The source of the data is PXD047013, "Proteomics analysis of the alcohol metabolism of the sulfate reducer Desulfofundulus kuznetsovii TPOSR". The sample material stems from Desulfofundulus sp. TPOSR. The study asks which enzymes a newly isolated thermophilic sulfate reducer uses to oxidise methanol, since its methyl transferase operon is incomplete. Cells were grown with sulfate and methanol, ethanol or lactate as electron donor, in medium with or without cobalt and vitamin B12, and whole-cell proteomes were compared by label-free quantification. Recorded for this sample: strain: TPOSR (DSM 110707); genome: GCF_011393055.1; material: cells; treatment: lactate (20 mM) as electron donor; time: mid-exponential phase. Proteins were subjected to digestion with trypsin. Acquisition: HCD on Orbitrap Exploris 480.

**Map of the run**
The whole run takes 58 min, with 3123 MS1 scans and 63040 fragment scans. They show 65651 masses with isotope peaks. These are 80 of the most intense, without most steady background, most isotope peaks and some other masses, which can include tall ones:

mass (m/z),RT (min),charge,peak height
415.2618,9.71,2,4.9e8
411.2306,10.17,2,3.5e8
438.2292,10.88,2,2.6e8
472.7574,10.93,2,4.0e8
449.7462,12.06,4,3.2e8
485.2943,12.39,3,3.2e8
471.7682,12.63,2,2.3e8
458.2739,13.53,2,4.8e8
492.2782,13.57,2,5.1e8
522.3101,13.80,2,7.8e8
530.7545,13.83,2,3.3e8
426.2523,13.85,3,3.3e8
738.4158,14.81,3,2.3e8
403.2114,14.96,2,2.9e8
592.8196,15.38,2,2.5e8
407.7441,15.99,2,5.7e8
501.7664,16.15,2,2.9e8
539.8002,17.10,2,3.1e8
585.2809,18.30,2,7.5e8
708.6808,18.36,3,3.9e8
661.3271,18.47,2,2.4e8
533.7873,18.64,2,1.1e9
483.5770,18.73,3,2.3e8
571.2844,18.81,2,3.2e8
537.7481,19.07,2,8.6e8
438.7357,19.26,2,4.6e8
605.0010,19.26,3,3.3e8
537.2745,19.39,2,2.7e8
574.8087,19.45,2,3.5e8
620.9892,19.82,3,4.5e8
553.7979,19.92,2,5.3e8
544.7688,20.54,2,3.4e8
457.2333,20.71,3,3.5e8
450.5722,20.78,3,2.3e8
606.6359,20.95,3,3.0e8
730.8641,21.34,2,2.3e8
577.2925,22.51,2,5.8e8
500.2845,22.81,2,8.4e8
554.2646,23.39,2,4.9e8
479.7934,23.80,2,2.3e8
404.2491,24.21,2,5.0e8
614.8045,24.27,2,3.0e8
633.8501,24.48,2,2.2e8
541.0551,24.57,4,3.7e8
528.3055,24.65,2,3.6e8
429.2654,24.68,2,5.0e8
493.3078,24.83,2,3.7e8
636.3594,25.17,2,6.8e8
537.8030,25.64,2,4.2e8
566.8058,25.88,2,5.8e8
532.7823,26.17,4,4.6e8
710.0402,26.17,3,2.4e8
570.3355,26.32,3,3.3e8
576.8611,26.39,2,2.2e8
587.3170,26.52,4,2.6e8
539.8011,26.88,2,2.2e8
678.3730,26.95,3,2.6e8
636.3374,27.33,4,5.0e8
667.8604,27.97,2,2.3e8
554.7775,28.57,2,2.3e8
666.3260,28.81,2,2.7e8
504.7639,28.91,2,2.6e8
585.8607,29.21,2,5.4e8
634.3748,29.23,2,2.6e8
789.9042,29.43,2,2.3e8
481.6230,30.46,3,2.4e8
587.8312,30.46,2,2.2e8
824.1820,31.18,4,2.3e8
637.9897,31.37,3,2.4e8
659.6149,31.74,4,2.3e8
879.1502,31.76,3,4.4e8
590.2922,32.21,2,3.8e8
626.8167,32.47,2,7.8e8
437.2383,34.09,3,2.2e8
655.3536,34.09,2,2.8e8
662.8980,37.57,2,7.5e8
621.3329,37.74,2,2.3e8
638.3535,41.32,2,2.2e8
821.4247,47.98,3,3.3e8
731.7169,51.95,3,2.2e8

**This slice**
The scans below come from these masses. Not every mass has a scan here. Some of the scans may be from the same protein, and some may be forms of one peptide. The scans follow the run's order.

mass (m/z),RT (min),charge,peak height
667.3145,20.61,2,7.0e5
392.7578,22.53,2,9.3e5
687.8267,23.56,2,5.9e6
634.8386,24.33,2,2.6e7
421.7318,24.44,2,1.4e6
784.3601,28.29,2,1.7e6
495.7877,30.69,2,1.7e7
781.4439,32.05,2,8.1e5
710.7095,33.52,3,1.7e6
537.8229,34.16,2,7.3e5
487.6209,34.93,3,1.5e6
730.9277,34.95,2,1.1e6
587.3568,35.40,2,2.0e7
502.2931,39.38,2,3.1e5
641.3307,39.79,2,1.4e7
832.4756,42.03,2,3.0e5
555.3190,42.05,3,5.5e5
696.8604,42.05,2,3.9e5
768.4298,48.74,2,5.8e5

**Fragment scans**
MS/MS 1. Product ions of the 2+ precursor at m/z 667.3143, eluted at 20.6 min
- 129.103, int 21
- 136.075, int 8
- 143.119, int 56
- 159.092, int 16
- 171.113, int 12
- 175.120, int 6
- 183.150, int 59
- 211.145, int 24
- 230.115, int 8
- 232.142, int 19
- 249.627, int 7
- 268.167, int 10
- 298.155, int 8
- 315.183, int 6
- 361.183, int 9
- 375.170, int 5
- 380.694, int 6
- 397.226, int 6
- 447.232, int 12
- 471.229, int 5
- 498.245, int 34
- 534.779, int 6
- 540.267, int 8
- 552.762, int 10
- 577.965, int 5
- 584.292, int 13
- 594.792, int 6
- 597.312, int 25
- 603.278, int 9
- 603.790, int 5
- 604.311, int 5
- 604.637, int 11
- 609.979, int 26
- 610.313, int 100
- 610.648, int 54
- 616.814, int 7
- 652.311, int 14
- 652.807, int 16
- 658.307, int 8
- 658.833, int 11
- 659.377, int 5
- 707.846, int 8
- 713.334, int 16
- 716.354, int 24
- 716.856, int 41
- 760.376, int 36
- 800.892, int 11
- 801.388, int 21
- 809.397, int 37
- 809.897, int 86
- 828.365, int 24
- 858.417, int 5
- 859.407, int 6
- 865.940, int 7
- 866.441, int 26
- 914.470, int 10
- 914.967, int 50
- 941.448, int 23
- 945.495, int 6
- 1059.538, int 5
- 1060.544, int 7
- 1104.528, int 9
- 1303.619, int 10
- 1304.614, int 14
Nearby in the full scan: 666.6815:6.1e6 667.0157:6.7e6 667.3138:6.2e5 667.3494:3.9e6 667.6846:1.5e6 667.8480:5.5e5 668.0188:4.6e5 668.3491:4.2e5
Best match: GATYLDEHGQSR
P(correct): 90%
Peak identities:
- 129.103, int 21 (n/a)
- 136.075, int 8 (imm(Y))
- 143.119, int 56 (n/a)
- 159.092, int 16 (n/a)
- 171.113, int 12 (n/a)
- 175.120, int 6 (y1)
- 183.150, int 59 (n/a)
- 211.145, int 24 (n/a)
- 230.115, int 8 (b3)
- 232.142, int 19 (n/a)
- 249.627, int 7 (n/a)
- 268.167, int 10 (n/a)
- 298.155, int 8 (n/a)
- 315.183, int 6 (n/a)
- 361.183, int 9 (n/a)
- 375.170, int 5 (b4-H2O)
- 380.694, int 6 (n/a)
- 397.226, int 6 (n/a)
- 447.232, int 12 (y4)
- 471.229, int 5 (y8++)
- 498.245, int 34 (n/a)
- 534.779, int 6 (n/a)
- 540.267, int 8 (n/a)
- 552.762, int 10 (y9++)
- 577.965, int 5 (n/a)
- 584.292, int 13 (y5)
- 594.792, int 6 (n/a)
- 597.312, int 25 (n/a)
- 603.278, int 9 (y10++)
- 603.790, int 5 (n/a)
- 604.311, int 5 (n/a)
- 604.637, int 11 (n/a)
- 609.979, int 26 (n/a)
- 610.313, int 100 (n/a)
- 610.648, int 54 (n/a)
- 616.814, int 7 (n/a)
- 652.311, int 14 (n/a)
- 652.807, int 16 (n/a)
- 658.307, int 8 (precursor-H2O++)
- 658.833, int 11 (n/a)
- 659.377, int 5 (n/a)
- 707.846, int 8 (n/a)
- 713.334, int 16 (y6)
- 716.354, int 24 (n/a)
- 716.856, int 41 (n/a)
- 760.376, int 36 (n/a)
- 800.892, int 11 (n/a)
- 801.388, int 21 (n/a)
- 809.397, int 37 (n/a)
- 809.897, int 86 (n/a)
- 828.365, int 24 (y7)
- 858.417, int 5 (n/a)
- 859.407, int 6 (n/a)
- 865.940, int 7 (n/a)
- 866.441, int 26 (n/a)
- 914.470, int 10 (n/a)
- 914.967, int 50 (n/a)
- 941.448, int 23 (y8)
- 945.495, int 6 (n/a)
- 1059.538, int 5 (n/a)
- 1060.544, int 7 (n/a)
- 1104.528, int 9 (n/a)
- 1303.619, int 10 (n/a)
- 1304.614, int 14 (n/a)

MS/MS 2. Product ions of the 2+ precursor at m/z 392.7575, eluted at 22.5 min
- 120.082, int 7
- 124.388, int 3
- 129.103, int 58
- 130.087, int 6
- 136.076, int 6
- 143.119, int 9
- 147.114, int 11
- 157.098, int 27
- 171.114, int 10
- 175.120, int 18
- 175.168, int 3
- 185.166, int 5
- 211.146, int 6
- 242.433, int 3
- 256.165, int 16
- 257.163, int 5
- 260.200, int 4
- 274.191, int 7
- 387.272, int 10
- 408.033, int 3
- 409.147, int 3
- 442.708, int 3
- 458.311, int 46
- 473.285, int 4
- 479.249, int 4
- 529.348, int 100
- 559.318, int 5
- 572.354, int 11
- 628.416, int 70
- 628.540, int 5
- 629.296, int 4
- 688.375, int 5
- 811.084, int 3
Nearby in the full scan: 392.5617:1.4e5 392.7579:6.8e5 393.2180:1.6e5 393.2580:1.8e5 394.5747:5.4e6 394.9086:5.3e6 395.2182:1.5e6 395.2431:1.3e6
Best match: GVVAALVR
P(correct): 99%
Peak identities:
- 120.082, int 7 (n/a)
- 124.388, int 3 (n/a)
- 129.103, int 58 (a2)
- 130.087, int 6 (n/a)
- 136.076, int 6 (n/a)
- 143.119, int 9 (int. VA-CO)
- 147.114, int 11 (n/a)
- 157.098, int 27 (b2)
- 171.114, int 10 (int. VA)
- 175.120, int 18 (y1)
- 175.168, int 3 (n/a)
- 185.166, int 5 (n/a)
- 211.146, int 6 (n/a)
- 242.433, int 3 (n/a)
- 256.165, int 16 (b3)
- 257.163, int 5 (y2-NH3)
- 260.200, int 4 (n/a)
- 274.191, int 7 (y2)
- 387.272, int 10 (y3)
- 408.033, int 3 (n/a)
- 409.147, int 3 (n/a)
- 442.708, int 3 (n/a)
- 458.311, int 46 (y4)
- 473.285, int 4 (n/a)
- 479.249, int 4 (n/a)
- 529.348, int 100 (y5)
- 559.318, int 5 (n/a)
- 572.354, int 11 (n/a)
- 628.416, int 70 (y6)
- 628.540, int 5 (n/a)
- 629.296, int 4 (n/a)
- 688.375, int 5 (n/a)
- 811.084, int 3 (n/a)

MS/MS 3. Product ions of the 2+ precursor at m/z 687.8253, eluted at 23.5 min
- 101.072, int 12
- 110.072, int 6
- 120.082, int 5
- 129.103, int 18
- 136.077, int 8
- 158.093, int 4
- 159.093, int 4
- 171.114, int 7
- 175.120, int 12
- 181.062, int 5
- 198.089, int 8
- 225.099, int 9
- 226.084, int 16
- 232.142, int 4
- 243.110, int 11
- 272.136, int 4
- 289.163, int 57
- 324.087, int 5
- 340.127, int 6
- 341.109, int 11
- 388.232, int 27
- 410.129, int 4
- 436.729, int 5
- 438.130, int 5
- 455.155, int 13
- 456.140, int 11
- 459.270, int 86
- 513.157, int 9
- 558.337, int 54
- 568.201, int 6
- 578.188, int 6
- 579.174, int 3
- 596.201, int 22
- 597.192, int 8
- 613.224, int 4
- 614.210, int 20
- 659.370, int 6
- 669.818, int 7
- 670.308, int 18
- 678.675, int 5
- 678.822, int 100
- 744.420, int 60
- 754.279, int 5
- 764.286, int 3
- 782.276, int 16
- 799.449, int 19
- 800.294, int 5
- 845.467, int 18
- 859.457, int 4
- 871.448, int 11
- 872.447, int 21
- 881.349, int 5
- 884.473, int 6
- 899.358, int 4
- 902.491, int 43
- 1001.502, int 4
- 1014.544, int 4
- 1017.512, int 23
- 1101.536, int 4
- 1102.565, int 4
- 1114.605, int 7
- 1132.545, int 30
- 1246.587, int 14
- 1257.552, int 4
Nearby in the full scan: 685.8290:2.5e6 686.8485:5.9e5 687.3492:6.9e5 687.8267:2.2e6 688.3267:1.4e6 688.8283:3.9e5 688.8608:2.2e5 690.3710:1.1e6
Best match: QNDDGTWVAVGGR
P(correct): 99%
Peak identities:
- 101.072, int 12 (a1)
- 110.072, int 6 (n/a)
- 120.082, int 5 (n/a)
- 129.103, int 18 (n/a)
- 136.077, int 8 (n/a)
- 158.093, int 4 (y1-NH3)
- 159.093, int 4 (imm(W))
- 171.114, int 7 (int. VA)
- 175.120, int 12 (y1)
- 181.062, int 5 (n/a)
- 198.089, int 8 (n/a)
- 225.099, int 9 (b2-H2O)
- 226.084, int 16 (b2-NH3)
- 232.142, int 4 (y2)
- 243.110, int 11 (b2)
- 272.136, int 4 (y3-NH3)
- 289.163, int 57 (y3)
- 324.087, int 5 (n/a)
- 340.127, int 6 (b3-H2O)
- 341.109, int 11 (b3-NH3)
- 388.232, int 27 (y4)
- 410.129, int 4 (n/a)
- 436.729, int 5 (n/a)
- 438.130, int 5 (n/a)
- 455.155, int 13 (b4-H2O)
- 456.140, int 11 (b4-NH3)
- 459.270, int 86 (y5)
- 513.157, int 9 (b5-NH3)
- 558.337, int 54 (y6)
- 568.201, int 6 (n/a)
- 578.188, int 6 (n/a)
- 579.174, int 3 (n/a)
- 596.201, int 22 (n/a)
- 597.192, int 8 (n/a)
- 613.224, int 4 (b6-H2O)
- 614.210, int 20 (b6-NH3)
- 659.370, int 6 (n/a)
- 669.818, int 7 (n/a)
- 670.308, int 18 (n/a)
- 678.675, int 5 (n/a)
- 678.822, int 100 (precursor-H2O++)
- 744.420, int 60 (y7)
- 754.279, int 5 (n/a)
- 764.286, int 3 (n/a)
- 782.276, int 16 (n/a)
- 799.449, int 19 (n/a)
- 800.294, int 5 (b7-NH3)
- 845.467, int 18 (y8)
- 859.457, int 4 (n/a)
- 871.448, int 11 (n/a)
- 872.447, int 21 (n/a)
- 881.349, int 5 (n/a)
- 884.473, int 6 (y9-H2O)
- 899.358, int 4 (b8-NH3)
- 902.491, int 43 (y9)
- 1001.502, int 4 (n/a)
- 1014.544, int 4 (n/a)
- 1017.512, int 23 (y10)
- 1101.536, int 4 (n/a)
- 1102.565, int 4 (n/a)
- 1114.605, int 7 (n/a)
- 1132.545, int 30 (y11)
- 1246.587, int 14 (y12)
- 1257.552, int 4 (n/a)

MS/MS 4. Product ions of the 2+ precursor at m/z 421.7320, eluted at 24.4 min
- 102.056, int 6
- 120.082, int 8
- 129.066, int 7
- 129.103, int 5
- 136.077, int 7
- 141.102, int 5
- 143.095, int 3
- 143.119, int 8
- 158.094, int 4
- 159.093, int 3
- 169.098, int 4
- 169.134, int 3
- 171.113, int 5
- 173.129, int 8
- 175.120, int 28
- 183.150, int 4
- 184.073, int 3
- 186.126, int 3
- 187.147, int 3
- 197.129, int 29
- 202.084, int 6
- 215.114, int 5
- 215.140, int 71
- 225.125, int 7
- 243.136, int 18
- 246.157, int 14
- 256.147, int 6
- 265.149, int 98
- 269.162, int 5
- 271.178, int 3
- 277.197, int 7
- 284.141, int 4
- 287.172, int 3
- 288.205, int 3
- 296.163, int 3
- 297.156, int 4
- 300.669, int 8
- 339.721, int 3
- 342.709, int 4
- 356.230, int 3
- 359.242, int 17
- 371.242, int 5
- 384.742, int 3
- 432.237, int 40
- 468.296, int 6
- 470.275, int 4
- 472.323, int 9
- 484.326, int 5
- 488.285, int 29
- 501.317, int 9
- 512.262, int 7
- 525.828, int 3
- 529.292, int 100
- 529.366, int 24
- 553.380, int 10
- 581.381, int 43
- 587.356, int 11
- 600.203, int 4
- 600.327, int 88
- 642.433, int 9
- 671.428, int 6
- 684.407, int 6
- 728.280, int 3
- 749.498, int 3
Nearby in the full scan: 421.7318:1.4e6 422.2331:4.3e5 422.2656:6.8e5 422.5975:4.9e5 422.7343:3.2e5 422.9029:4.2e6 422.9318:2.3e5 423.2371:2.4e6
Best match: EIAPWAR
P(correct): 98%
Peak identities:
- 102.056, int 6 (a1)
- 120.082, int 8 (n/a)
- 129.066, int 7 (n/a)
- 129.103, int 5 (n/a)
- 136.077, int 7 (n/a)
- 141.102, int 5 (int. AP-CO)
- 143.095, int 3 (n/a)
- 143.119, int 8 (n/a)
- 158.094, int 4 (y1-NH3)
- 159.093, int 3 (imm(W))
- 169.098, int 4 (int. AP)
- 169.134, int 3 (n/a)
- 171.113, int 5 (n/a)
- 173.129, int 8 (n/a)
- 175.120, int 28 (y1)
- 183.150, int 4 (n/a)
- 184.073, int 3 (n/a)
- 186.126, int 3 (n/a)
- 187.147, int 3 (n/a)
- 197.129, int 29 (n/a)
- 202.084, int 6 (n/a)
- 215.114, int 5 (n/a)
- 215.140, int 71 (a2)
- 225.125, int 7 (b2-H2O)
- 243.136, int 18 (b2)
- 246.157, int 14 (y2)
- 256.147, int 6 (int. PW-CO)
- 265.149, int 98 (y4++)
- 269.162, int 5 (n/a)
- 271.178, int 3 (n/a)
- 277.197, int 7 (n/a)
- 284.141, int 4 (int. PW)
- 287.172, int 3 (n/a)
- 288.205, int 3 (n/a)
- 296.163, int 3 (b3-H2O)
- 297.156, int 4 (n/a)
- 300.669, int 8 (y5++)
- 339.721, int 3 (n/a)
- 342.709, int 4 (n/a)
- 356.230, int 3 (n/a)
- 359.242, int 17 (n/a)
- 371.242, int 5 (n/a)
- 384.742, int 3 (n/a)
- 432.237, int 40 (y3)
- 468.296, int 6 (n/a)
- 470.275, int 4 (n/a)
- 472.323, int 9 (n/a)
- 484.326, int 5 (n/a)
- 488.285, int 29 (n/a)
- 501.317, int 9 (n/a)
- 512.262, int 7 (y4-NH3)
- 525.828, int 3 (n/a)
- 529.292, int 100 (y4)
- 529.366, int 24 (n/a)
- 553.380, int 10 (n/a)
- 581.381, int 43 (n/a)
- 587.356, int 11 (n/a)
- 600.203, int 4 (n/a)
- 600.327, int 88 (y5)
- 642.433, int 9 (n/a)
- 671.428, int 6 (n/a)
- 684.407, int 6 (n/a)
- 728.280, int 3 (n/a)
- 749.498, int 3 (n/a)

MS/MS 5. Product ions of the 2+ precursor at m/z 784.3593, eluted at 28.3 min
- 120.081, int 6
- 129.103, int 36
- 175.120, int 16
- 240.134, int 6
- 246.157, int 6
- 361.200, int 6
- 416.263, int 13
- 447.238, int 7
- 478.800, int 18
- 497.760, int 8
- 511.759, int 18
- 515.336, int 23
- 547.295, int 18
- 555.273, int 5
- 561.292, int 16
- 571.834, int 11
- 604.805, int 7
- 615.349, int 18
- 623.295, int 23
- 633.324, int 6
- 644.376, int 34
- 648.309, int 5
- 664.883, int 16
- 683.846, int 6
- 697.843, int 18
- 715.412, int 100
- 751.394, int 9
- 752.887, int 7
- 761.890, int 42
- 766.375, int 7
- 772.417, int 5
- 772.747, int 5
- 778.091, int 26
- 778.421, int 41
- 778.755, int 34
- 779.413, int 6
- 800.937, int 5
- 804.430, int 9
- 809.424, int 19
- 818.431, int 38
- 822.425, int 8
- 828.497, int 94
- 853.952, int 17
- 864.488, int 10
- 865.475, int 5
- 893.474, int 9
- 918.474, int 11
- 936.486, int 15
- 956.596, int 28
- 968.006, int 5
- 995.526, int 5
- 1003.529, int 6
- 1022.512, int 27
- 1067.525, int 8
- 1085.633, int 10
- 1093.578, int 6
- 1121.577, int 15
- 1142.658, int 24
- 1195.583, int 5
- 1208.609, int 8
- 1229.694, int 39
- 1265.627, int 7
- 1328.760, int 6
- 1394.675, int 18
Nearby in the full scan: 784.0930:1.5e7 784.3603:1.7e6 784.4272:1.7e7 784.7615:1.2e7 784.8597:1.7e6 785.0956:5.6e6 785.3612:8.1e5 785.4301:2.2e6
Best match: DEQQMGLAEEVYR
P(correct): 90%
Peak identities:
- 120.081, int 6 (n/a)
- 129.103, int 36 (n/a)
- 175.120, int 16 (y1)
- 240.134, int 6 (n/a)
- 246.157, int 6 (n/a)
- 361.200, int 6 (n/a)
- 416.263, int 13 (n/a)
- 447.238, int 7 (n/a)
- 478.800, int 18 (n/a)
- 497.760, int 8 (n/a)
- 511.759, int 18 (n/a)
- 515.336, int 23 (n/a)
- 547.295, int 18 (n/a)
- 555.273, int 5 (n/a)
- 561.292, int 16 (n/a)
- 571.834, int 11 (n/a)
- 604.805, int 7 (n/a)
- 615.349, int 18 (n/a)
- 623.295, int 23 (n/a)
- 633.324, int 6 (n/a)
- 644.376, int 34 (n/a)
- 648.309, int 5 (n/a)
- 664.883, int 16 (n/a)
- 683.846, int 6 (n/a)
- 697.843, int 18 (n/a)
- 715.412, int 100 (n/a)
- 751.394, int 9 (n/a)
- 752.887, int 7 (n/a)
- 761.890, int 42 (n/a)
- 766.375, int 7 (y6)
- 772.417, int 5 (n/a)
- 772.747, int 5 (n/a)
- 778.091, int 26 (n/a)
- 778.421, int 41 (n/a)
- 778.755, int 34 (n/a)
- 779.413, int 6 (n/a)
- 800.937, int 5 (n/a)
- 804.430, int 9 (n/a)
- 809.424, int 19 (n/a)
- 818.431, int 38 (n/a)
- 822.425, int 8 (n/a)
- 828.497, int 94 (n/a)
- 853.952, int 17 (n/a)
- 864.488, int 10 (n/a)
- 865.475, int 5 (n/a)
- 893.474, int 9 (n/a)
- 918.474, int 11 (y8-H2O)
- 936.486, int 15 (y8)
- 956.596, int 28 (n/a)
- 968.006, int 5 (n/a)
- 995.526, int 5 (n/a)
- 1003.529, int 6 (n/a)
- 1022.512, int 27 (n/a)
- 1067.525, int 8 (y9)
- 1085.633, int 10 (n/a)
- 1093.578, int 6 (n/a)
- 1121.577, int 15 (n/a)
- 1142.658, int 24 (n/a)
- 1195.583, int 5 (y10)
- 1208.609, int 8 (n/a)
- 1229.694, int 39 (n/a)
- 1265.627, int 7 (n/a)
- 1328.760, int 6 (n/a)
- 1394.675, int 18 (n/a)

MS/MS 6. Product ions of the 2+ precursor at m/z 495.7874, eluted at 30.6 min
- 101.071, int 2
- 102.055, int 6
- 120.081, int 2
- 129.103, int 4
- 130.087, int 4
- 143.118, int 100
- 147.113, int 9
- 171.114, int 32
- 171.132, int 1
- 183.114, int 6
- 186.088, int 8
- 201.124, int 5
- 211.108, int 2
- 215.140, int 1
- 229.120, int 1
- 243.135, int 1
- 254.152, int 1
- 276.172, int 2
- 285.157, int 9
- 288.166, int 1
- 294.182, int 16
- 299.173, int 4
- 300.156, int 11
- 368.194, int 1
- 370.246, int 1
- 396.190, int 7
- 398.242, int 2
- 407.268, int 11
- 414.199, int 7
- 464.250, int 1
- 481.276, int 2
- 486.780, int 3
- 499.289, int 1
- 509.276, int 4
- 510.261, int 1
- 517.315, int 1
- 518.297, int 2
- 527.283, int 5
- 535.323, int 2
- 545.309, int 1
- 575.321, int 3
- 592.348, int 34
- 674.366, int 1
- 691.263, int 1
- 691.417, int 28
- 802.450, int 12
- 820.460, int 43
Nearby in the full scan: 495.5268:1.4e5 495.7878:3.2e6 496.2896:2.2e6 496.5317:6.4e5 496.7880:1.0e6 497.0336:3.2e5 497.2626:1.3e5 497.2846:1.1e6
Best match: GIEVGQIFK
P(correct): 99%
Peak identities:
- 101.071, int 2 (imm(Q))
- 102.055, int 6 (imm(E))
- 120.081, int 2 (imm(F))
- 129.103, int 4 (y1-H2O)
- 130.087, int 4 (y1-NH3)
- 143.118, int 100 (a2)
- 147.113, int 9 (y1)
- 171.114, int 32 (b2)
- 171.132, int 1 (n/a)
- 183.114, int 6 (n/a)
- 186.088, int 8 (int. GQ)
- 201.124, int 5 (int. EV-CO)
- 211.108, int 2 (int. EV-H2O)
- 215.140, int 1 (int. IE-CO)
- 229.120, int 1 (int. EV)
- 243.135, int 1 (int. IE)
- 254.152, int 1 (n/a)
- 276.172, int 2 (y2-H2O)
- 285.157, int 9 (int. VGQ)
- 288.166, int 1 (y5-NH3++)
- 294.182, int 16 (y2)
- 299.173, int 4 (int. GQI)
- 300.156, int 11 (b3)
- 368.194, int 1 (n/a)
- 370.246, int 1 (n/a)
- 396.190, int 7 (n/a)
- 398.242, int 2 (int. VGQI)
- 407.268, int 11 (y3)
- 414.199, int 7 (int. EVGQ)
- 464.250, int 1 (n/a)
- 481.276, int 2 (n/a)
- 486.780, int 3 (precursor-H2O++)
- 499.289, int 1 (n/a)
- 509.276, int 4 (n/a)
- 510.261, int 1 (n/a)
- 517.315, int 1 (y4-H2O)
- 518.297, int 2 (y4-NH3)
- 527.283, int 5 (n/a)
- 535.323, int 2 (y4)
- 545.309, int 1 (n/a)
- 575.321, int 3 (y5-NH3)
- 592.348, int 34 (y5)
- 674.366, int 1 (n/a)
- 691.263, int 1 (n/a)
- 691.417, int 28 (y6)
- 802.450, int 12 (y7-H2O)
- 820.460, int 43 (y7)

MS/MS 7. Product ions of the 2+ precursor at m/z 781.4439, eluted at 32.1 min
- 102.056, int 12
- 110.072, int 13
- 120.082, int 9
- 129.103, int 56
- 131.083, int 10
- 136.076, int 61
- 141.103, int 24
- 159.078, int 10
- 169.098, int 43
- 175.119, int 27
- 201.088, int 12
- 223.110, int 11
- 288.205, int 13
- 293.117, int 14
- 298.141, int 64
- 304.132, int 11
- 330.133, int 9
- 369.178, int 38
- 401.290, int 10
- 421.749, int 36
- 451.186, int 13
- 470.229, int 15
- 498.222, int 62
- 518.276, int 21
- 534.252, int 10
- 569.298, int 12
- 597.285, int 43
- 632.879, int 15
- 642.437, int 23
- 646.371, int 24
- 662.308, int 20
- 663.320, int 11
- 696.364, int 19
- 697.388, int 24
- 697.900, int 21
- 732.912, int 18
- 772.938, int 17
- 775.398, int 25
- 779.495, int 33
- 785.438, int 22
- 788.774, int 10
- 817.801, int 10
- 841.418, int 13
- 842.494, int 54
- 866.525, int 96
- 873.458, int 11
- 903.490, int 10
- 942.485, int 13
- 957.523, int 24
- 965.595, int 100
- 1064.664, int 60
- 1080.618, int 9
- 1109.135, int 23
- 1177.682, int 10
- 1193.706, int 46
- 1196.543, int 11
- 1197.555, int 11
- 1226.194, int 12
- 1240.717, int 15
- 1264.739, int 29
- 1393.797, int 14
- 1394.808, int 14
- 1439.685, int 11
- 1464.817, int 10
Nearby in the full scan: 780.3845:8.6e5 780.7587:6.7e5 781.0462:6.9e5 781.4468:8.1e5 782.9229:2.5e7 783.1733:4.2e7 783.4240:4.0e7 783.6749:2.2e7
Best match: PAEAEVVSHQLLLR
P(correct): 99%
Peak identities:
- 102.056, int 12 (imm(E))
- 110.072, int 13 (imm(H))
- 120.082, int 9 (n/a)
- 129.103, int 56 (n/a)
- 131.083, int 10 (n/a)
- 136.076, int 61 (n/a)
- 141.103, int 24 (a2)
- 159.078, int 10 (n/a)
- 169.098, int 43 (b2)
- 175.119, int 27 (y1)
- 201.088, int 12 (int. AE)
- 223.110, int 11 (n/a)
- 288.205, int 13 (y2)
- 293.117, int 14 (n/a)
- 298.141, int 64 (b3)
- 304.132, int 11 (n/a)
- 330.133, int 9 (int. EAE)
- 369.178, int 38 (b4)
- 401.290, int 10 (y3)
- 421.749, int 36 (n/a)
- 451.186, int 13 (n/a)
- 470.229, int 15 (a5)
- 498.222, int 62 (b5)
- 518.276, int 21 (n/a)
- 534.252, int 10 (n/a)
- 569.298, int 12 (a6)
- 597.285, int 43 (b6)
- 632.879, int 15 (y11++)
- 642.437, int 23 (y5)
- 646.371, int 24 (n/a)
- 662.308, int 20 (n/a)
- 663.320, int 11 (n/a)
- 696.364, int 19 (b7)
- 697.388, int 24 (y12++)
- 697.900, int 21 (n/a)
- 732.912, int 18 (y13++)
- 772.938, int 17 (precursor-NH3++)
- 775.398, int 25 (n/a)
- 779.495, int 33 (y6)
- 785.438, int 22 (n/a)
- 788.774, int 10 (n/a)
- 817.801, int 10 (n/a)
- 841.418, int 13 (n/a)
- 842.494, int 54 (n/a)
- 866.525, int 96 (y7)
- 873.458, int 11 (n/a)
- 903.490, int 10 (n/a)
- 942.485, int 13 (n/a)
- 957.523, int 24 (n/a)
- 965.595, int 100 (y8)
- 1064.664, int 60 (y9)
- 1080.618, int 9 (n/a)
- 1109.135, int 23 (n/a)
- 1177.682, int 10 (n/a)
- 1193.706, int 46 (y10)
- 1196.543, int 11 (n/a)
- 1197.555, int 11 (n/a)
- 1226.194, int 12 (n/a)
- 1240.717, int 15 (n/a)
- 1264.739, int 29 (y11)
- 1393.797, int 14 (y12)
- 1394.808, int 14 (y12 isotope)
- 1439.685, int 11 (n/a)
- 1464.817, int 10 (y13)

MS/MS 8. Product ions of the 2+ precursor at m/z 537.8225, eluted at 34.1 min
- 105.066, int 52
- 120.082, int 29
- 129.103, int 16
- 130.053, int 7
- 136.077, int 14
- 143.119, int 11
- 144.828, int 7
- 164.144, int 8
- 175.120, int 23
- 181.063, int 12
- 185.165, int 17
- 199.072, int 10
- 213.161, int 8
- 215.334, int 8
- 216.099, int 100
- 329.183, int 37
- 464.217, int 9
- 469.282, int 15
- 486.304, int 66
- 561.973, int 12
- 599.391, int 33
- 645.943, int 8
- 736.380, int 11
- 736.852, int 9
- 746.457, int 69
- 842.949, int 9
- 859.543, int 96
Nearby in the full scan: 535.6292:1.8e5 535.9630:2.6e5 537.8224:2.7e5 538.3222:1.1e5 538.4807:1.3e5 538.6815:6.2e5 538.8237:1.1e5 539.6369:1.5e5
Best match: SQLFLPTLR
P(correct): 99%
Peak identities:
- 105.066, int 52 (n/a)
- 120.082, int 29 (imm(F))
- 129.103, int 16 (n/a)
- 130.053, int 7 (n/a)
- 136.077, int 14 (n/a)
- 143.119, int 11 (n/a)
- 144.828, int 7 (n/a)
- 164.144, int 8 (n/a)
- 175.120, int 23 (y1)
- 181.063, int 12 (n/a)
- 185.165, int 17 (n/a)
- 199.072, int 10 (b2-NH3)
- 213.161, int 8 (n/a)
- 215.334, int 8 (n/a)
- 216.099, int 100 (b2)
- 329.183, int 37 (b3)
- 464.217, int 9 (n/a)
- 469.282, int 15 (y4-NH3)
- 486.304, int 66 (y4)
- 561.973, int 12 (n/a)
- 599.391, int 33 (y5)
- 645.943, int 8 (n/a)
- 736.380, int 11 (n/a)
- 736.852, int 9 (n/a)
- 746.457, int 69 (y6)
- 842.949, int 9 (n/a)
- 859.543, int 96 (y7)

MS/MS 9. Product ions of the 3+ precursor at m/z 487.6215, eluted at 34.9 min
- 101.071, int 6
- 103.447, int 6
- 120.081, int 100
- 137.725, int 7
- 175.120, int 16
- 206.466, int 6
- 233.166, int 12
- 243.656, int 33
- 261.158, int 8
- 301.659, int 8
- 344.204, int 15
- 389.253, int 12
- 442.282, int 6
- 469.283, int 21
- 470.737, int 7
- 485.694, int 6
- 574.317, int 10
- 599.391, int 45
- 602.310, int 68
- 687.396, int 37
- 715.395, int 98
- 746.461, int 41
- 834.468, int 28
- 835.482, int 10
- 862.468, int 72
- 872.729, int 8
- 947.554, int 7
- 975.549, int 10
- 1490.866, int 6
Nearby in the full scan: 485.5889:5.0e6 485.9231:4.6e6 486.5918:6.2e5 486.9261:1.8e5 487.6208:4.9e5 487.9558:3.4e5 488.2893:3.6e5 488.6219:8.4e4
Against scan 8, this peptide measures about 386.21 Da heavier. Shared peaks include scan 8's y1, y5 and y6. Moved by the same mass: scan 8's b2 to 602.310 (b5 here), b3 to 715.395 (b6 here).
Best match: MRVSQLFLPTLR
P(correct): 99%
Peak identities:
- 101.071, int 6 (imm(Q))
- 103.447, int 6 (n/a)
- 120.081, int 100 (imm(F))
- 137.725, int 7 (n/a)
- 175.120, int 16 (y1)
- 206.466, int 6 (n/a)
- 233.166, int 12 (n/a)
- 243.656, int 33 (y4++)
- 261.158, int 8 (n/a)
- 301.659, int 8 (b5++)
- 344.204, int 15 (n/a)
- 389.253, int 12 (y3)
- 442.282, int 6 (n/a)
- 469.283, int 21 (y4-NH3)
- 470.737, int 7 (n/a)
- 485.694, int 6 (n/a)
- 574.317, int 10 (a5)
- 599.391, int 45 (y5)
- 602.310, int 68 (b5)
- 687.396, int 37 (a6)
- 715.395, int 98 (b6)
- 746.461, int 41 (y6)
- 834.468, int 28 (a7)
- 835.482, int 10 (n/a)
- 862.468, int 72 (b7)
- 872.729, int 8 (n/a)
- 947.554, int 7 (a8)
- 975.549, int 10 (b8)
- 1490.866, int 6 (n/a)

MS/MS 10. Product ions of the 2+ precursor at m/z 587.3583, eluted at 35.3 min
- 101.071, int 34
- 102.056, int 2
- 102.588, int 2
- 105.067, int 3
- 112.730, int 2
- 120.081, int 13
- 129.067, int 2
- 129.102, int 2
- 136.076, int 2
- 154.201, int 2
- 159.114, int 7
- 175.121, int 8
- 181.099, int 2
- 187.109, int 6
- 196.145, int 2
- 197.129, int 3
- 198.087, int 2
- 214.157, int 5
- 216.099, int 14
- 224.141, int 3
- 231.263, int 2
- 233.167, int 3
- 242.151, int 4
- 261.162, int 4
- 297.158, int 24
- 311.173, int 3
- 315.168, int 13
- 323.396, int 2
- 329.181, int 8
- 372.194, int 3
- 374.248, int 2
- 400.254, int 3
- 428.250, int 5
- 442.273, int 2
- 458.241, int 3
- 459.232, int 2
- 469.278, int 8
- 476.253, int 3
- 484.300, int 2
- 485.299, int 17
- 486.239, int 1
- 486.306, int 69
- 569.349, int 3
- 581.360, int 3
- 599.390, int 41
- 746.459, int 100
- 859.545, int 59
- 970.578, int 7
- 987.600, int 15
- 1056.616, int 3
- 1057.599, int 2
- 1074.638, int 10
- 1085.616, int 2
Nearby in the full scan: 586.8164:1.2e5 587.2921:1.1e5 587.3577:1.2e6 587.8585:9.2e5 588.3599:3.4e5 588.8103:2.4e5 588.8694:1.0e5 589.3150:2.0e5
Relative to scan 8, the neutral mass is about 99.07 Da heavier. Recurring here: that scan's y1, y4, y5, y6 and y7. Shifted by that mass: that scan's b2 to 315.168 (b3 here), b3 to 428.250 (b4 here).
Best match: VSQLFLPTLR
P(correct): 99%
Peak identities:
- 101.071, int 34 (imm(Q))
- 102.056, int 2 (n/a)
- 102.588, int 2 (n/a)
- 105.067, int 3 (n/a)
- 112.730, int 2 (n/a)
- 120.081, int 13 (imm(F))
- 129.067, int 2 (n/a)
- 129.102, int 2 (n/a)
- 136.076, int 2 (n/a)
- 154.201, int 2 (n/a)
- 159.114, int 7 (a2)
- 175.121, int 8 (y1)
- 181.099, int 2 (n/a)
- 187.109, int 6 (b2)
- 196.145, int 2 (n/a)
- 197.129, int 3 (n/a)
- 198.087, int 2 (int. SQ-H2O)
- 214.157, int 5 (int. QL-CO)
- 216.099, int 14 (int. SQ)
- 224.141, int 3 (n/a)
- 231.263, int 2 (n/a)
- 233.167, int 3 (int. LF-CO)
- 242.151, int 4 (int. QL)
- 261.162, int 4 (int. LF)
- 297.158, int 24 (b3-H2O)
- 311.173, int 3 (int. SQL-H2O)
- 315.168, int 13 (b3)
- 323.396, int 2 (n/a)
- 329.181, int 8 (int. SQL)
- 372.194, int 3 (n/a)
- 374.248, int 2 (int. LFL)
- 400.254, int 3 (a4)
- 428.250, int 5 (b4)
- 442.273, int 2 (n/a)
- 458.241, int 3 (n/a)
- 459.232, int 2 (n/a)
- 469.278, int 8 (y4-NH3)
- 476.253, int 3 (int. SQLF)
- 484.300, int 2 (n/a)
- 485.299, int 17 (y8-H2O++)
- 486.239, int 1 (n/a)
- 486.306, int 69 (y4)
- 569.349, int 3 (n/a)
- 581.360, int 3 (n/a)
- 599.390, int 41 (y5)
- 746.459, int 100 (y6)
- 859.545, int 59 (y7)
- 970.578, int 7 (y8-NH3)
- 987.600, int 15 (y8)
- 1056.616, int 3 (y9-H2O)
- 1057.599, int 2 (y9-NH3)
- 1074.638, int 10 (y9)
- 1085.616, int 2 (n/a)

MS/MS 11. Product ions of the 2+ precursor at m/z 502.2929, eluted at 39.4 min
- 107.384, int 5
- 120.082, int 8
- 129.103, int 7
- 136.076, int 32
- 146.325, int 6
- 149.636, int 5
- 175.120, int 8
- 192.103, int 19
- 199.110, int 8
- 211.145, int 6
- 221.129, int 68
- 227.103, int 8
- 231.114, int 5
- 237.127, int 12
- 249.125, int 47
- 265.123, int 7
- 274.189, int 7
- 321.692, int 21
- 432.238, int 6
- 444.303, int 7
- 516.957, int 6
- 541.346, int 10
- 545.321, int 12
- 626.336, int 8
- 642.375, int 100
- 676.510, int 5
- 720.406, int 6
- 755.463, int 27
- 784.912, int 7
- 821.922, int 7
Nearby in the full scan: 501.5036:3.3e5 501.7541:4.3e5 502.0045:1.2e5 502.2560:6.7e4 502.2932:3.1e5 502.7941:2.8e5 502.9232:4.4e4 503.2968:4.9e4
Best match: TFLPLAWR
P(correct): 99%
Peak identities:
- 107.384, int 5 (n/a)
- 120.082, int 8 (imm(F))
- 129.103, int 7 (n/a)
- 136.076, int 32 (n/a)
- 146.325, int 6 (n/a)
- 149.636, int 5 (n/a)
- 175.120, int 8 (y1)
- 192.103, int 19 (n/a)
- 199.110, int 8 (n/a)
- 211.145, int 6 (int. LP)
- 221.129, int 68 (a2)
- 227.103, int 8 (n/a)
- 231.114, int 5 (b2-H2O)
- 237.127, int 12 (n/a)
- 249.125, int 47 (b2)
- 265.123, int 7 (n/a)
- 274.189, int 7 (n/a)
- 321.692, int 21 (y5++)
- 432.238, int 6 (y3)
- 444.303, int 7 (n/a)
- 516.957, int 6 (n/a)
- 541.346, int 10 (n/a)
- 545.321, int 12 (y4)
- 626.336, int 8 (n/a)
- 642.375, int 100 (y5)
- 676.510, int 5 (n/a)
- 720.406, int 6 (n/a)
- 755.463, int 27 (y6)
- 784.912, int 7 (n/a)
- 821.922, int 7 (n/a)

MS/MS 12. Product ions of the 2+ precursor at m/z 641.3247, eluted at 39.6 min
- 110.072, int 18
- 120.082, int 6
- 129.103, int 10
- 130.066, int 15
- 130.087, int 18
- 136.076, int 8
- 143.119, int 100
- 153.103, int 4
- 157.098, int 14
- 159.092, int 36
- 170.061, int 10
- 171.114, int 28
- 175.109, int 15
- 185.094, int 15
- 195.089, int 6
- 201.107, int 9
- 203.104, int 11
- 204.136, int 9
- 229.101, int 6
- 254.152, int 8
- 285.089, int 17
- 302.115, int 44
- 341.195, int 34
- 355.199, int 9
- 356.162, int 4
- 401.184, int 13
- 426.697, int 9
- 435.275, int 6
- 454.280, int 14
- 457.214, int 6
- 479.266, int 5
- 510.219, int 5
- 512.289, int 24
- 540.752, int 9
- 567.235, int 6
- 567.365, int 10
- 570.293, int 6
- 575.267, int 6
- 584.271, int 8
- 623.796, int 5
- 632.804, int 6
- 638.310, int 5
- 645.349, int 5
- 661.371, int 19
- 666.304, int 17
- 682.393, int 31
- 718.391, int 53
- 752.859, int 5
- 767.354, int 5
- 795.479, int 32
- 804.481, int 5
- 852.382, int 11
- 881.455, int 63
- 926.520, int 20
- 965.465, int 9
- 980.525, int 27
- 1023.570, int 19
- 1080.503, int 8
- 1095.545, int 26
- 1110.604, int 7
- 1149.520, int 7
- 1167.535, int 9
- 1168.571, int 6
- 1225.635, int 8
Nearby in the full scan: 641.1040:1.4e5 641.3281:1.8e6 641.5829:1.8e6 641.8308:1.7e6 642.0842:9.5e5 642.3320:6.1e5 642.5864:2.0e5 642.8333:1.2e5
Best match: WDVYGPELFR
P(correct): 90%
Peak identities:
- 110.072, int 18 (n/a)
- 120.082, int 6 (imm(F))
- 129.103, int 10 (n/a)
- 130.066, int 15 (n/a)
- 130.087, int 18 (n/a)
- 136.076, int 8 (imm(Y))
- 143.119, int 100 (n/a)
- 153.103, int 4 (n/a)
- 157.098, int 14 (n/a)
- 159.092, int 36 (imm(W))
- 170.061, int 10 (n/a)
- 171.114, int 28 (n/a)
- 175.109, int 15 (n/a)
- 185.094, int 15 (n/a)
- 195.089, int 6 (n/a)
- 201.107, int 9 (n/a)
- 203.104, int 11 (n/a)
- 204.136, int 9 (n/a)
- 229.101, int 6 (n/a)
- 254.152, int 8 (n/a)
- 285.089, int 17 (n/a)
- 302.115, int 44 (b2)
- 341.195, int 34 (n/a)
- 355.199, int 9 (n/a)
- 356.162, int 4 (n/a)
- 401.184, int 13 (b3)
- 426.697, int 9 (n/a)
- 435.275, int 6 (y3)
- 454.280, int 14 (n/a)
- 457.214, int 6 (n/a)
- 479.266, int 5 (n/a)
- 510.219, int 5 (n/a)
- 512.289, int 24 (n/a)
- 540.752, int 9 (n/a)
- 567.235, int 6 (n/a)
- 567.365, int 10 (n/a)
- 570.293, int 6 (n/a)
- 575.267, int 6 (n/a)
- 584.271, int 8 (n/a)
- 623.796, int 5 (n/a)
- 632.804, int 6 (precursor-NH3++)
- 638.310, int 5 (n/a)
- 645.349, int 5 (n/a)
- 661.371, int 19 (y5)
- 666.304, int 17 (n/a)
- 682.393, int 31 (n/a)
- 718.391, int 53 (y6)
- 752.859, int 5 (n/a)
- 767.354, int 5 (n/a)
- 795.479, int 32 (n/a)
- 804.481, int 5 (n/a)
- 852.382, int 11 (n/a)
- 881.455, int 63 (y7)
- 926.520, int 20 (n/a)
- 965.465, int 9 (n/a)
- 980.525, int 27 (y8)
- 1023.570, int 19 (n/a)
- 1080.503, int 8 (n/a)
- 1095.545, int 26 (y9)
- 1110.604, int 7 (n/a)
- 1149.520, int 7 (n/a)
- 1167.535, int 9 (n/a)
- 1168.571, int 6 (n/a)
- 1225.635, int 8 (n/a)

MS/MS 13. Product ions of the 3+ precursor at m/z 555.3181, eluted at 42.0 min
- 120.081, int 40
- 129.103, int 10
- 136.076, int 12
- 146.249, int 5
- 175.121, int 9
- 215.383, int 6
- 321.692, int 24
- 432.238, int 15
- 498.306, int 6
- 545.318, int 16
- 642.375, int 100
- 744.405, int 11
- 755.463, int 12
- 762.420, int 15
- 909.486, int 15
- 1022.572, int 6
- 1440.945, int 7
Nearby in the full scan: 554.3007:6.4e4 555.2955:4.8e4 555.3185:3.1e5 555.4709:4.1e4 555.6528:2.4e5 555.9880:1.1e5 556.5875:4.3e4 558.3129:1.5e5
Relative to scan 11, this peptide measures about 660.36 Da heavier. Recurring here: that scan's y1, y3, y4, y5, y5++ and y6. Shifted by that mass: that scan's b2 to 909.486 (b9 here).
Best match: KAAAGVYTFLPLAWR
P(correct): 99%
Peak identities:
- 120.081, int 40 (imm(F))
- 129.103, int 10 (n/a)
- 136.076, int 12 (imm(Y))
- 146.249, int 5 (n/a)
- 175.121, int 9 (y1)
- 215.383, int 6 (n/a)
- 321.692, int 24 (y5++)
- 432.238, int 15 (y3)
- 498.306, int 6 (b6)
- 545.318, int 16 (y4)
- 642.375, int 100 (y5)
- 744.405, int 11 (b8-H2O)
- 755.463, int 12 (y6)
- 762.420, int 15 (b8)
- 909.486, int 15 (b9)
- 1022.572, int 6 (b10)
- 1440.945, int 7 (n/a)

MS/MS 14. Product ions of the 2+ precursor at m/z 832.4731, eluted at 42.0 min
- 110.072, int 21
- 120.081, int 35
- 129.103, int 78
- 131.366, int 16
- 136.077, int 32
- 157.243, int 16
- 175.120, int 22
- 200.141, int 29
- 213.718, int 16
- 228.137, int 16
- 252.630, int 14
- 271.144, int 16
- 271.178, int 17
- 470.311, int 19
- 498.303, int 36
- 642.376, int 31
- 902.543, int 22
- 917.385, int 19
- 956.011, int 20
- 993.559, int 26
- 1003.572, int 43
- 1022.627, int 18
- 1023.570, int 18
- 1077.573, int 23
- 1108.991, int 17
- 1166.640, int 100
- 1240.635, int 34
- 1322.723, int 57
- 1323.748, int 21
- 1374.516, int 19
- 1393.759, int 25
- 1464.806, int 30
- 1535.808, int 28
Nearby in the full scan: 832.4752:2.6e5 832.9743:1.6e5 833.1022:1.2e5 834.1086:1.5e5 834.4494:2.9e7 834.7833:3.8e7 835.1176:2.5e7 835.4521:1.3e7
The same neutral mass as scan 13, at another charge and at about the same time. The peaks in common include that scan's b6, y1 and y5.
Best match: KAAAGVYTFLPLAWR
P(correct): 99%
Peak identities:
- 110.072, int 21 (n/a)
- 120.081, int 35 (imm(F))
- 129.103, int 78 (n/a)
- 131.366, int 16 (n/a)
- 136.077, int 32 (imm(Y))
- 157.243, int 16 (n/a)
- 175.120, int 22 (y1)
- 200.141, int 29 (b2)
- 213.718, int 16 (n/a)
- 228.137, int 16 (int. AGV)
- 252.630, int 14 (n/a)
- 271.144, int 16 (n/a)
- 271.178, int 17 (b3)
- 470.311, int 19 (a6)
- 498.303, int 36 (b6)
- 642.376, int 31 (y5)
- 902.543, int 22 (n/a)
- 917.385, int 19 (n/a)
- 956.011, int 20 (n/a)
- 993.559, int 26 (n/a)
- 1003.572, int 43 (y8)
- 1022.627, int 18 (n/a)
- 1023.570, int 18 (n/a)
- 1077.573, int 23 (n/a)
- 1108.991, int 17 (n/a)
- 1166.640, int 100 (y9)
- 1240.635, int 34 (n/a)
- 1322.723, int 57 (y11)
- 1323.748, int 21 (n/a)
- 1374.516, int 19 (n/a)
- 1393.759, int 25 (y12)
- 1464.806, int 30 (y13)
- 1535.808, int 28 (y14)

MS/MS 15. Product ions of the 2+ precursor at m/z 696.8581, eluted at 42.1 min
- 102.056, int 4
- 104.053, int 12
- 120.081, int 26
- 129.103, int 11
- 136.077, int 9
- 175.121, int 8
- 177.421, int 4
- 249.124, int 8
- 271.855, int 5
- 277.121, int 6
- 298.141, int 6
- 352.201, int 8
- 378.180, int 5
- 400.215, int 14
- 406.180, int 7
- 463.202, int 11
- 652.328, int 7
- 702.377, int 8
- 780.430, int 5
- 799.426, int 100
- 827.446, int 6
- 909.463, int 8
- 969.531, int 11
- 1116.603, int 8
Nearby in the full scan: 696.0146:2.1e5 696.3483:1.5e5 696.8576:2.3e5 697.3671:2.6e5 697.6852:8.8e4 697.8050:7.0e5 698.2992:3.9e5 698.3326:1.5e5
Best match: EFFGLPGAGGVWR
P(correct): 90%
Peak identities:
- 102.056, int 4 (a1)
- 104.053, int 12 (n/a)
- 120.081, int 26 (imm(F))
- 129.103, int 11 (n/a)
- 136.077, int 9 (n/a)
- 175.121, int 8 (y1)
- 177.421, int 4 (n/a)
- 249.124, int 8 (a2)
- 271.855, int 5 (n/a)
- 277.121, int 6 (b2)
- 298.141, int 6 (n/a)
- 352.201, int 8 (n/a)
- 378.180, int 5 (n/a)
- 400.215, int 14 (y8++)
- 406.180, int 7 (b3-H2O)
- 463.202, int 11 (b4-H2O)
- 652.328, int 7 (n/a)
- 702.377, int 8 (y7)
- 780.430, int 5 (n/a)
- 799.426, int 100 (y8)
- 827.446, int 6 (n/a)
- 909.463, int 8 (n/a)
- 969.531, int 11 (y10)
- 1116.603, int 8 (y11)

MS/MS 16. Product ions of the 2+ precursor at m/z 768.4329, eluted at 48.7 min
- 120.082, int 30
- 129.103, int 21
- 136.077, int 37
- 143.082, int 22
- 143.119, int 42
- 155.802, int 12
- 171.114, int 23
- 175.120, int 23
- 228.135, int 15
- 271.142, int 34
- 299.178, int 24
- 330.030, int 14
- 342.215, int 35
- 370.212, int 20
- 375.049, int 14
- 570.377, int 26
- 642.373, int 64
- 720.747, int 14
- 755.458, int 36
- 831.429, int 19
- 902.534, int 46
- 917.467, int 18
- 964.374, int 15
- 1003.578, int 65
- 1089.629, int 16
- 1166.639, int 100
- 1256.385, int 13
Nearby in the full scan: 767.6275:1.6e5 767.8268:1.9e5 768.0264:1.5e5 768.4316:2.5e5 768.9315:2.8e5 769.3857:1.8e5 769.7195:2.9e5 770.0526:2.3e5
Compared with scan 14, this peptide measures about 128.08 Da lighter. Recurring here: that scan's y1, y5, y8 and y9.
Best match: AAAGVYTFLPLAWR
P(correct): 90%
Peak identities:
- 120.082, int 30 (imm(F))
- 129.103, int 21 (n/a)
- 136.077, int 37 (imm(Y))
- 143.082, int 22 (b2)
- 143.119, int 42 (n/a)
- 155.802, int 12 (n/a)
- 171.114, int 23 (n/a)
- 175.120, int 23 (y1)
- 228.135, int 15 (int. AGV)
- 271.142, int 34 (b4)
- 299.178, int 24 (n/a)
- 330.030, int 14 (n/a)
- 342.215, int 35 (a5)
- 370.212, int 20 (b5)
- 375.049, int 14 (n/a)
- 570.377, int 26 (n/a)
- 642.373, int 64 (y5)
- 720.747, int 14 (n/a)
- 755.458, int 36 (y6)
- 831.429, int 19 (n/a)
- 902.534, int 46 (y7)
- 917.467, int 18 (n/a)
- 964.374, int 15 (n/a)
- 1003.578, int 65 (y8)
- 1089.629, int 16 (n/a)
- 1166.639, int 100 (y9)
- 1256.385, int 13 (n/a)

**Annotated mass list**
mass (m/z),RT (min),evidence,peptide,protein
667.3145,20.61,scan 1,GATYLDEHGQSR,proS
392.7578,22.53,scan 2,GVVAALVR,proS
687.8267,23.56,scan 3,QNDDGTWVAVGGR,S8 family serine peptidase (A0A6N7IVK6)
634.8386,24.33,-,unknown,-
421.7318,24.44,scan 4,EIAPWAR,S8 family serine peptidase (A0A6N7IVK6)
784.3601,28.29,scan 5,DEQQMGLAEEVYR,proS
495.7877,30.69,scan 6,GIEVGQIFK,proS
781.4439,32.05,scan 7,PAEAEVVSHQLLLR,proS
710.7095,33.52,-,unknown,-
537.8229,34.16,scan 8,SQLFLPTLR,proS
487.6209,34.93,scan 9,MRVSQLFLPTLR,proS
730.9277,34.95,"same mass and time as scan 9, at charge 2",MRVSQLFLPTLR,proS
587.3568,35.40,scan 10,VSQLFLPTLR,proS
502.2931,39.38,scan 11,TFLPLAWR,proS
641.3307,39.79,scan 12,WDVYGPELFR,proS
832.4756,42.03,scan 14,KAAAGVYTFLPLAWR,proS
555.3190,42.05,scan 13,KAAAGVYTFLPLAWR,proS
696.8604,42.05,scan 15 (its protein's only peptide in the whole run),EFFGLPGAGGVWR,PDZ domain-containing protein (A0A1M6C310) (rests on one peptide)
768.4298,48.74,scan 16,AAAGVYTFLPLAWR,proS

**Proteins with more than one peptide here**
- Scans 1, 2, 5, 6, 7, 8, 9, 10, 11, 12, 13, 14 and 16: 12 peptides of Proline--tRNA ligase (proS, A0A1M6B4B7, Desulfofundulus thermosubterraneus). These scans cover residues 1-12, 15-28, 34-48, 86-95, 291-298, 407-415, 425-436 and 484-496 of its 571 residues.
- Scans 3 and 4: 2 peptides of S8 family serine peptidase (GFC01_17090, A0A6N7IVK6, Desulfofundulus thermobenzoicus). These scans cover residues 828-840 and 991-997 of its 1123 residues.